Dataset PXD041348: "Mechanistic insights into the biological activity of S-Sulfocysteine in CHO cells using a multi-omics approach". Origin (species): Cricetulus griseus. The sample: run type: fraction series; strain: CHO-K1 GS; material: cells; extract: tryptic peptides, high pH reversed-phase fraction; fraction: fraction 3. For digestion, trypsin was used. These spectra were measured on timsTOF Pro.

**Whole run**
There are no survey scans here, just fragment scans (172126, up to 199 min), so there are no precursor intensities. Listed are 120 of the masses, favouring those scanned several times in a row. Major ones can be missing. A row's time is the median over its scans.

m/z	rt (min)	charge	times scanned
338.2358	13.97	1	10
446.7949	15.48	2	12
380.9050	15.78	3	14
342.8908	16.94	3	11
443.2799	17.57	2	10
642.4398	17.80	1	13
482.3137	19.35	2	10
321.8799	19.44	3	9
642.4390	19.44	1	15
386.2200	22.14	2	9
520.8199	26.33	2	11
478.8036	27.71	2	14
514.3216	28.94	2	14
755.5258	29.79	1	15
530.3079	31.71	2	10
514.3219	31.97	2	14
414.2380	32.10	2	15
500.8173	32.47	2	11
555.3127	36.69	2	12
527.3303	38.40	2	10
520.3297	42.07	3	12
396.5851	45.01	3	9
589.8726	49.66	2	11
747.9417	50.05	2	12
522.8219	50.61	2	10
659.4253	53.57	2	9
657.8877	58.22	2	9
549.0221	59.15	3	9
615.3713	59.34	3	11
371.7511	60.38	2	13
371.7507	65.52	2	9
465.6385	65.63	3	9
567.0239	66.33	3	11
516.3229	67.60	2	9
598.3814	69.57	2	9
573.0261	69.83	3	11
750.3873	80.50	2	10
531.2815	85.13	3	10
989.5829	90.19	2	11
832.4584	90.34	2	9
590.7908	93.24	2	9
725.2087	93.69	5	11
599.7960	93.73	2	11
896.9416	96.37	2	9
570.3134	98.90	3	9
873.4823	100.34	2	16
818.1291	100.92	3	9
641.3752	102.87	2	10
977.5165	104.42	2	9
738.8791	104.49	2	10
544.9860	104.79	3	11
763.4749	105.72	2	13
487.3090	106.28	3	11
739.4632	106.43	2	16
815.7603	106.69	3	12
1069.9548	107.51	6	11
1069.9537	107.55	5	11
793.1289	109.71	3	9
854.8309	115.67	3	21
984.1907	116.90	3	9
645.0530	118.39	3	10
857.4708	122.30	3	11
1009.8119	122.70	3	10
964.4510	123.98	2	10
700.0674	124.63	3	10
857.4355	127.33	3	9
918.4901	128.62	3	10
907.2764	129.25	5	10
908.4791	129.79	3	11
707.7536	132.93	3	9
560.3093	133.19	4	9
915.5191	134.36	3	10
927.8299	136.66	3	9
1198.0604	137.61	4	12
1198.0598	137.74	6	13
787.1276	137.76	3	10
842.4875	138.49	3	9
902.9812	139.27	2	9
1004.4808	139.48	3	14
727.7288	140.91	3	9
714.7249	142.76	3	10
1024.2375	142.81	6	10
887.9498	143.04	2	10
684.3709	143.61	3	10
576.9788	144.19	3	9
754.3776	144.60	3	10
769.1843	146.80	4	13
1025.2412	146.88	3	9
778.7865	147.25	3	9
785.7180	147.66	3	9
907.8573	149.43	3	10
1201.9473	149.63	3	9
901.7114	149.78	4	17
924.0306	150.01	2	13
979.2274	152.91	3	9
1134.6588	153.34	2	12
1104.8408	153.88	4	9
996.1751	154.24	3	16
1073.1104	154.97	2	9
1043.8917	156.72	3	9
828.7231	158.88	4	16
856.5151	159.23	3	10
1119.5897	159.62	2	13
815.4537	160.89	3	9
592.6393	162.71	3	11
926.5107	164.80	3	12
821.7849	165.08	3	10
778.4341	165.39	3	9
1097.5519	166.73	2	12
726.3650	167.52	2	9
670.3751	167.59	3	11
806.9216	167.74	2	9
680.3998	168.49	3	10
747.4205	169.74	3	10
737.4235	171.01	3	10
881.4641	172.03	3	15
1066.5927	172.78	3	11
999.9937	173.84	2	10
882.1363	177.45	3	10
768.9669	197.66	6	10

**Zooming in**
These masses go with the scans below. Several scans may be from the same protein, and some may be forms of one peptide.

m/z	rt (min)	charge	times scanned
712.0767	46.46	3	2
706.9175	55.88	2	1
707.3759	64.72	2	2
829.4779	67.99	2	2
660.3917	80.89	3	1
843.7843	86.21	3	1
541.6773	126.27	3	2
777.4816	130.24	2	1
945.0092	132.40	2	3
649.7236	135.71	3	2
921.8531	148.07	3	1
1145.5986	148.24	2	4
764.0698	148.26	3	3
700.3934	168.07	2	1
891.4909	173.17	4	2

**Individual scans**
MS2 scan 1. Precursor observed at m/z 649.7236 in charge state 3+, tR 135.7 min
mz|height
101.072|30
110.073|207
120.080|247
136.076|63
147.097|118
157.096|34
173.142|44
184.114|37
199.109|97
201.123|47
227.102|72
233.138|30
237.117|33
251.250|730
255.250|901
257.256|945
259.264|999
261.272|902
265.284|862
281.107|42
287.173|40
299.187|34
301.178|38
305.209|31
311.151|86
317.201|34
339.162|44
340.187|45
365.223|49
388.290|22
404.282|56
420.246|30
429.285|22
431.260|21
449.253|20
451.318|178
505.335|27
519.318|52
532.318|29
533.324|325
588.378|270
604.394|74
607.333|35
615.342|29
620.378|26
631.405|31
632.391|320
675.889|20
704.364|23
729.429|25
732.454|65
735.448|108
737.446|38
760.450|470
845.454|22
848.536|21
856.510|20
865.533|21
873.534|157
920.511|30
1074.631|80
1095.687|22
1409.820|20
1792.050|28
Explained peaks: imm. Q (101.07); imm. H (110.07); imm. F (120.08); int(LPE) (340.19); b1 (404.28); y1 (451.32); a2 (505.34); b2 (533.32); y2 (588.38); a3 (604.39); b3 (632.39); a4 (732.45); y3 (735.45); b4 (760.45); y4 (848.54); b5-NH3 (856.51); b5 (873.53); y6 (1074.63)
First choice: (tmtpro)-VEVQLPELFHK(tmtpro)
Match confidence: firm

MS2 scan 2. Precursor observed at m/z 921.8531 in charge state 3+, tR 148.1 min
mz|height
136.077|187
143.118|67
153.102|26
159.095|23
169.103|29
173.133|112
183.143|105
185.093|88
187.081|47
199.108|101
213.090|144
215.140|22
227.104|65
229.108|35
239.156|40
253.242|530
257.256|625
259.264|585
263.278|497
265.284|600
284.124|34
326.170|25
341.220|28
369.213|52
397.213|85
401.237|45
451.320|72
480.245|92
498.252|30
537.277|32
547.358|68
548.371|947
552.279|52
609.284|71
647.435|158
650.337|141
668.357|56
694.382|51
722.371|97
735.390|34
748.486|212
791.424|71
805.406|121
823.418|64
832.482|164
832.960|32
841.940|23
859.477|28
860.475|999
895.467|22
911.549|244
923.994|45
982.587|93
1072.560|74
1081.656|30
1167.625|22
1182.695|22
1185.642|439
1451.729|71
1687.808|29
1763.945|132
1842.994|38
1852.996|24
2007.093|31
Explained peaks: imm. Y (136.08); int(PE-CO) (199.11); int(IT) (215.14); int(PE) (227.10); int(PEG) (284.12); int(IPD) (326.17); y1 (451.32); int(PEGIT) (498.25); y2 (548.37); int(PDLPEG) (609.28); y3 (647.44); b4 (650.34); y4 (748.49); a6 (832.48); b6 (860.48); y5 (911.55); y6 (982.59); b8 (1072.56); y7 (1081.66); b9-H2O (1167.63); y8 (1182.70); b9 (1185.64); b12-NH3 (1451.73); b15-H2O (1763.95); b16 (1853.00)
First choice: (tmtpro)-NSSGPIPDLPEGITVAYTVPK(tmtpro)
Match confidence: firm

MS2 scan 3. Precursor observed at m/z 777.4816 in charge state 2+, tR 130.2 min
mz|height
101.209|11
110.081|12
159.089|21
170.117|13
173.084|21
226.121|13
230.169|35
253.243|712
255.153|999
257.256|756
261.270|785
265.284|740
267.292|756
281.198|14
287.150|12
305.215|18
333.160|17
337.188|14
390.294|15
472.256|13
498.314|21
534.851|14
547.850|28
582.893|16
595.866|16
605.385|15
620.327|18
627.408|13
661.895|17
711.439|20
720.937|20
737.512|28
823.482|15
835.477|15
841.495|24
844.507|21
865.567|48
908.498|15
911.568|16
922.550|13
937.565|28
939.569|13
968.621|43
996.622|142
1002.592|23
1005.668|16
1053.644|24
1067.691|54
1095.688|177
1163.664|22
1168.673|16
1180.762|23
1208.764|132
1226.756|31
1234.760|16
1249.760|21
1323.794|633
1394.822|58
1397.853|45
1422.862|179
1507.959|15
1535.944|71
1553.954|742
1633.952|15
Explained peaks: cleaved tag (305.22); b1 (737.51); b2 (865.57); a3 (968.62); b3 (996.62); a4 (1067.69); b4 (1095.69); b5 (1208.76); b6 (1323.79); b7 (1422.86); precursor (1553.95)
First choice: (tmtpro)-K(tmtpro)QMVIDVL
Match confidence: firm

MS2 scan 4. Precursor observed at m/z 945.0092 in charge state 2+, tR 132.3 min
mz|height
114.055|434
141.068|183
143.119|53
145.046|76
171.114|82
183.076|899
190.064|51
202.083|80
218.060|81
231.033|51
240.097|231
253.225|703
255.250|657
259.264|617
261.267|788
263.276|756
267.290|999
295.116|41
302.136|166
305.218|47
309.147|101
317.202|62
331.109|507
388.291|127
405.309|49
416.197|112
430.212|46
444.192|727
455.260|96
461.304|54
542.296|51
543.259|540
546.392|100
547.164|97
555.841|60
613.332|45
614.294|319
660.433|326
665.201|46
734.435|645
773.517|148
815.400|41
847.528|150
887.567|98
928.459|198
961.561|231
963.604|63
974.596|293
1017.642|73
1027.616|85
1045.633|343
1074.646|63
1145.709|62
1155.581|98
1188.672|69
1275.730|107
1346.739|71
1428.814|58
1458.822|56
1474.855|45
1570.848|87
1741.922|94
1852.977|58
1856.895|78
Explained peaks: no ion series assigned
First choice: none found

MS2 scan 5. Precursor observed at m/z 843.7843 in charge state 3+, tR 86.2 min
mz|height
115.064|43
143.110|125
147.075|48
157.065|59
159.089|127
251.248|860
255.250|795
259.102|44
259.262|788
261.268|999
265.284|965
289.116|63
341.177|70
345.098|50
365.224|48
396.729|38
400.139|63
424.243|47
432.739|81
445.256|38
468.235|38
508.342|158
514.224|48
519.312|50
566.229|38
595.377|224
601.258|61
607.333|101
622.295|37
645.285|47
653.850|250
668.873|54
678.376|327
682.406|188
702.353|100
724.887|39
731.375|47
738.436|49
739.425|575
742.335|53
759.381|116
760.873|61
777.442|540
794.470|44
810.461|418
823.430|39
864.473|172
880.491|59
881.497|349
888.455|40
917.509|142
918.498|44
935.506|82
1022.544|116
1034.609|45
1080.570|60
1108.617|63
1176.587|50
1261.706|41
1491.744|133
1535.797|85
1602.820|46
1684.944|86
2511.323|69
Explained peaks: int(SGN) (259.10); int(GSSG) (289.12); y6-H2O(2+) (396.73); y7-NH3(2+) (432.74); y2 (508.34); y3 (595.38); b3 (607.33); y12(2+) (668.87); b4 (678.38); y4 (682.41); y5 (739.43); b5 (777.44); y6 (810.46); b6 (864.47); y7 (881.50); b7-H2O (917.51); b7-NH3 (918.50); b7 (935.51); b8 (1022.54); y10 (1108.62); b10-NH3 (1176.59)
First choice: (tmtpro)-QSSAVSASGNLN(deam)GGIAAGSSGK(tmtpro)
Match confidence: good

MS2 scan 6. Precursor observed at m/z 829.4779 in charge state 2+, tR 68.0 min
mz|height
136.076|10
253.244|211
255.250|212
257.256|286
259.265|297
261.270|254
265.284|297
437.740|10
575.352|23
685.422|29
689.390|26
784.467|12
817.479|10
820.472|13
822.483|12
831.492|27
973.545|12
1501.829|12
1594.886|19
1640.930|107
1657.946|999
Explained peaks: imm. Y (136.08); b3 (575.35); y3 (685.42); b4 (689.39); precursor-H2O(2+) (820.47); b7 (973.55); precursor (1657.95)
First choice: (tmtpro)-NGVNQGVAYK(tmtpro)
Match confidence: good

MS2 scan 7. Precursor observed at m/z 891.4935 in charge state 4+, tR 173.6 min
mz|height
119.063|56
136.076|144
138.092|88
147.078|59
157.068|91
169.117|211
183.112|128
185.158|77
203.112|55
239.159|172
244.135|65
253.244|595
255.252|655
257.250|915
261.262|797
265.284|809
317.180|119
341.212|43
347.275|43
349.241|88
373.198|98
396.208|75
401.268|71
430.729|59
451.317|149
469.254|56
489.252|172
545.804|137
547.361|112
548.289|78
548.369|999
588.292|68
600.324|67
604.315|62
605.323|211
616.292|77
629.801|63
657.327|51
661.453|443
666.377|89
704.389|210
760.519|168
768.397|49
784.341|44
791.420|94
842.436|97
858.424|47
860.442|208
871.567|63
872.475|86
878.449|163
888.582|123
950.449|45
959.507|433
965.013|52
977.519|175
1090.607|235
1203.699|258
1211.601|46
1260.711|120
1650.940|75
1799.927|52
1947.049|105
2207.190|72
Explained peaks: y1 (451.32); b2 (548.29); y2 (548.37); b3-NH3 (588.29); b3 (605.32); y3 (661.45); b4 (704.39); y4 (760.52); b5 (791.42); b6-H2O (860.44); y5-NH3 (871.57); b6 (878.45); y5 (888.58); b7-H2O (959.51); b7 (977.52); b8 (1090.61); b9 (1203.70); b10 (1260.71); b17 (1947.05)
First choice: (tmtpro)-NEGVSSVLLGASSAEQLMENIGAIQVLPK(tmtpro)
Match confidence: firm

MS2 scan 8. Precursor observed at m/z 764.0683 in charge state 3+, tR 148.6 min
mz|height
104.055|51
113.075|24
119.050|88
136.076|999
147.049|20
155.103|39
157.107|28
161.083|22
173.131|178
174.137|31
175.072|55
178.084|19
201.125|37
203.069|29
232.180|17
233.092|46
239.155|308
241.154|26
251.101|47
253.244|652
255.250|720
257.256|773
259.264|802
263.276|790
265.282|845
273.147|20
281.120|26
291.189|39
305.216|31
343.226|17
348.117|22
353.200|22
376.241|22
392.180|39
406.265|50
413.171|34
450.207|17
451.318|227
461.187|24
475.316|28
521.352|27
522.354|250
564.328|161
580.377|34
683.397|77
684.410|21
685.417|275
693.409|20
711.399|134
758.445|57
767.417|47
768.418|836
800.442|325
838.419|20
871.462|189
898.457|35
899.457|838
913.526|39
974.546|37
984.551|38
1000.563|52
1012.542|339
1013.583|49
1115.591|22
Explained peaks: imm. Y (136.08); int(IYD) (392.18); b1 (406.27); y1 (451.32); y2 (522.35); b3 (564.33); a4 (683.40); y3 (685.42); b4 (711.40); b5 (768.42); y4 (800.44); a6 (871.46); b6 (899.46); y5 (913.53); a7 (984.55); y6 (1000.56); b7 (1012.54); y7 (1115.59)
First choice: (tmtpro)-TTGFGMIYDSLDYAK(tmtpro)
Match confidence: firm

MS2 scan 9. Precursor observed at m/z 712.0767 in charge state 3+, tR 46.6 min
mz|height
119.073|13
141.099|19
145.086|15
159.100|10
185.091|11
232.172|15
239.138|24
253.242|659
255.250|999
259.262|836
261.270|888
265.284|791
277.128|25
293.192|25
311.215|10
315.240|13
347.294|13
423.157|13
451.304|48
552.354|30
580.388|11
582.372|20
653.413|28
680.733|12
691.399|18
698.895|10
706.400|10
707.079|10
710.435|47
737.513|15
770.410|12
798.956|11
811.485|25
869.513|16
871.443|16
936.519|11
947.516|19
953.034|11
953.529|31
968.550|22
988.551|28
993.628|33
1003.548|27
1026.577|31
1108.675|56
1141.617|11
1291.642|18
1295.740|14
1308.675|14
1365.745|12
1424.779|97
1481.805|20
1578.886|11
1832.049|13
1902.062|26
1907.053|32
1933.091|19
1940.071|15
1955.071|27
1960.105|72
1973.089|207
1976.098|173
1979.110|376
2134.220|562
Explained peaks: y3 (653.41); precursor-NH3(3+) (706.40); y4 (710.44); b1 (737.51); y5 (811.49); b3 (993.63); y8 (1026.58); b4 (1108.68); y9 (1141.62); b8 (1424.78); b9 (1481.81); precursor (2134.22)
First choice: (tmtpro)-K(tmtpro)QQDGGTTGTTK(tmtpro)
Match confidence: good

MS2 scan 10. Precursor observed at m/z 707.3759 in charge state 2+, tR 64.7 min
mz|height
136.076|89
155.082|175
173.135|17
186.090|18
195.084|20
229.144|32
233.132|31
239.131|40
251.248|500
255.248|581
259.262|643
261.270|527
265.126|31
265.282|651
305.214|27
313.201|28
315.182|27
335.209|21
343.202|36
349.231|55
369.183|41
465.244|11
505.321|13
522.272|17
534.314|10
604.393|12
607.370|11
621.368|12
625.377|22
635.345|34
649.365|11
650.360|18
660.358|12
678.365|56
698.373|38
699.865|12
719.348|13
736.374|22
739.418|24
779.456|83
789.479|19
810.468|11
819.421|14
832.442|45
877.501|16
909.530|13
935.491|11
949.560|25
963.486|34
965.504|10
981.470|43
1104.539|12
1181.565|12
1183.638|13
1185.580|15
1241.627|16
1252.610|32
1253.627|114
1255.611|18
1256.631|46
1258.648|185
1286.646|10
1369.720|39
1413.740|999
Explained peaks: imm. Y (136.08); b2 (534.31); b4-H2O (660.36); b4 (678.37); precursor-H2O(2+) (698.37); y6-NH3 (719.35); y6 (736.37); b6 (832.44); b7 (963.49); y9 (981.47); precursor (1413.74)
First choice: (tmtpro)-QTGSPGMIYR
Match confidence: good

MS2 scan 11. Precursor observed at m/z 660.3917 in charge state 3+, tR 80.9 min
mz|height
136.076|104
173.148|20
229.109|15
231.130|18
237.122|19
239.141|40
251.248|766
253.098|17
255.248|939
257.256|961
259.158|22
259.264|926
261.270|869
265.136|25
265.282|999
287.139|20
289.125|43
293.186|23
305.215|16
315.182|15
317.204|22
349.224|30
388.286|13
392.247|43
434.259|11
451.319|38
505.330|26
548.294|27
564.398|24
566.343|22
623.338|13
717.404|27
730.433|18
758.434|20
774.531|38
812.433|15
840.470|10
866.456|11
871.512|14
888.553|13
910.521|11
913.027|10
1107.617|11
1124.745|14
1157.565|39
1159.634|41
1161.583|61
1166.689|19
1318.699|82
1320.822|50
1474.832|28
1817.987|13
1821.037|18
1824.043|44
Explained peaks: imm. Y (136.08); cleaved tag (305.22); b1 (392.25); y1 (451.32); b2 (505.33); y2 (566.34); b4 (717.40); y7 (1474.83)
First choice: (tmtpro)-SLPDTYK(tmtpro)DK(tmtpro)
Match confidence: good

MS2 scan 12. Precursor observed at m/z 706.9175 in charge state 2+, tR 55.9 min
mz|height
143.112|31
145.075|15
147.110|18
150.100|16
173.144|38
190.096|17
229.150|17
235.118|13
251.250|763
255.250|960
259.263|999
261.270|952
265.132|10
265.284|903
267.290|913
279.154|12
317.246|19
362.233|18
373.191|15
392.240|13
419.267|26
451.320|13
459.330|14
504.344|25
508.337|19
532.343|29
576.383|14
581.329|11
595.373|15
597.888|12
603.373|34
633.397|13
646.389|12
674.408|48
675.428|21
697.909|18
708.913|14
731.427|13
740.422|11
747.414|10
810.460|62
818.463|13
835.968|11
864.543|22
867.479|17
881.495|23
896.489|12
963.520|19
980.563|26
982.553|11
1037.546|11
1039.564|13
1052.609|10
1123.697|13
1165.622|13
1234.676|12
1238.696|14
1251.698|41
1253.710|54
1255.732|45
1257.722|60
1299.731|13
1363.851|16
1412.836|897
Against scan 5, this peptide measures about 1116.51 Da lighter. Shared peaks include that scan's y2, y3, y6 and y7.
Explained peaks: b1 (362.23); y1 (451.32); a3 (504.34); y2 (508.34); b3 (532.34); y3 (595.37); b4 (603.37); b5 (674.41); precursor-H2O(2+) (697.91); b6 (731.43); y6 (810.46); b7 (818.46); y7 (881.50)
First choice: (tmtpro)-GGIAAGSSGK(tmtpro)
Match confidence: good

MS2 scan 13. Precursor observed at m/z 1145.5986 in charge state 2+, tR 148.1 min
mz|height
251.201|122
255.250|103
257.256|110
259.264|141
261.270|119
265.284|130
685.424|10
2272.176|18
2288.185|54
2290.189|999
Explained peaks: y3 (685.42); precursor (2290.19)
First choice: (tmtpro)-TTGFGMIYDSLDYAK(tmtpro)
Match confidence: tentative

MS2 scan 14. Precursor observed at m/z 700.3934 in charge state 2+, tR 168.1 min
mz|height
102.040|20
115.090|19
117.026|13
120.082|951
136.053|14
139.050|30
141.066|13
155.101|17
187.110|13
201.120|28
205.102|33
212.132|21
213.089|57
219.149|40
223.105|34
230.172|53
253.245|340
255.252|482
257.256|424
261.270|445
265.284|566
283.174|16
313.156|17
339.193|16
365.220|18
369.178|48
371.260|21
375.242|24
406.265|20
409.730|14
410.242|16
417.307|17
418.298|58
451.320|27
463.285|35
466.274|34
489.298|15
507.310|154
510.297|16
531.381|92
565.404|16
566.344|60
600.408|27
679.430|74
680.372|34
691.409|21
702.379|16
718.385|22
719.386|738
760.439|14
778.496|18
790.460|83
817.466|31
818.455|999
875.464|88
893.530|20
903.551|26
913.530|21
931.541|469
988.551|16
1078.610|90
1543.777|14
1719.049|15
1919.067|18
Explained peaks: imm. F (120.08); int(PD) (213.09); y2 (223.11); b1 (406.27); b2-H2O (489.30); b2 (507.31); b4 (719.39); a5 (790.46); b5 (818.46); y8-H2O (875.46); a6 (903.55); b6-H2O (913.53); b6 (931.54); b7 (1078.61)
First choice: (tmtpro)-TTPDVIFVFG
Match confidence: firm

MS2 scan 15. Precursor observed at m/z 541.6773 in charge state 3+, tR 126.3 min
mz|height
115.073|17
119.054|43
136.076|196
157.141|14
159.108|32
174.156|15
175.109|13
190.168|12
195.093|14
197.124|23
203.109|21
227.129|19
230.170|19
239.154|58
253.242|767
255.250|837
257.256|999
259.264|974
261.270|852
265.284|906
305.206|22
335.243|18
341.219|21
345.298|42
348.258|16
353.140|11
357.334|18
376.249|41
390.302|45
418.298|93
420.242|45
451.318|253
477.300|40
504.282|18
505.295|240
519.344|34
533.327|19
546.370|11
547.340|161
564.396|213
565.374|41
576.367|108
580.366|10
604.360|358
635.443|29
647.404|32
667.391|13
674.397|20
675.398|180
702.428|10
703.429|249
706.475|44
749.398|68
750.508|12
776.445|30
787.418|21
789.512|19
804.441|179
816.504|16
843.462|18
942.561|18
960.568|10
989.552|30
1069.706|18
Explained peaks: a1 (348.26); b1 (376.25); y1 (451.32); a2 (477.30); b2 (505.30); y2 (564.40); a3 (576.37); b3 (604.36); b4 (703.43); y4 (750.51); y5-H2O (789.51); b5 (816.50); b7-H2O (942.56); b7 (960.57)
First choice: (tmtpro)-AEVVLGSVIK(tmtpro)
Match confidence: good

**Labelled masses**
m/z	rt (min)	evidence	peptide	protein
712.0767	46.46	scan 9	(tmtpro)-K(tmtpro)QQDGGTTGTTK(tmtpro)	Ash2l
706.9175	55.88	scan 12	(tmtpro)-GGIAAGSSGK(tmtpro)	Ash2l
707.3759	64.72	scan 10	(tmtpro)-QTGSPGMIYR	Kcnab2
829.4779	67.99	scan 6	(tmtpro)-NGVNQGVAYK(tmtpro)	Ash2l
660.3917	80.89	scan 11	(tmtpro)-SLPDTYK(tmtpro)DK(tmtpro)	Ash2l
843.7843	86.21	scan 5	(tmtpro)-QSSAVSASGNLN(deam)GGIAAGSSGK(tmtpro)	Ash2l
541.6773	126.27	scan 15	(tmtpro)-AEVVLGSVIK(tmtpro)	Kcnab2
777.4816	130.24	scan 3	(tmtpro)-K(tmtpro)QMVIDVL	40S ribosomal protein S24 (A0A061IJN5)
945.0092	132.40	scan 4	unlabelled	-
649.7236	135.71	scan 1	(tmtpro)-VEVQLPELFHK(tmtpro)	Kcnab2
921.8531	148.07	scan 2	(tmtpro)-NSSGPIPDLPEGITVAYTVPK(tmtpro)	Uba5
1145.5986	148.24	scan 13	(tmtpro)-TTGFGMIYDSLDYAK(tmtpro) (uncertain)	40S ribosomal protein S24 (A0A061IJN5), if the peptide is right
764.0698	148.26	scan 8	(tmtpro)-TTGFGMIYDSLDYAK(tmtpro)	40S ribosomal protein S24 (A0A061IJN5)
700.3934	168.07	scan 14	(tmtpro)-TTPDVIFVFG	40S ribosomal protein S24 (A0A061IJN5)
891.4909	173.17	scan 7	(tmtpro)-NEGVSSVLLGASSAEQLMENIGAIQVLPK(tmtpro)	Kcnab2

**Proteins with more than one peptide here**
- Scans 1, 7, 10 and 15: 4 peptides of Voltage-gated potassium channel subunit beta-2 (Kcnab2, A0A8C2LH58). These scans cover residues 17-26, 81-90, 211-221 and 300-328 of its 353 residues.
- Scans 3, 8 and 14: 3 peptides of 40S ribosomal protein S24 (H671_1g3734, A0A061IJN5). These scans cover residues 139-146, 168-177 and 187-201 of its 251 residues. Scan 13 may belong here too.
- Scans 5, 6, 9, 11 and 12: 5 peptides of Set1/Ash2 histone methyltransferase complex subunit ASH2 (Ash2l, A0A9J7K455). These scans cover residues 268-289, 296-307, 496-504 and 541-550 of its 705 residues.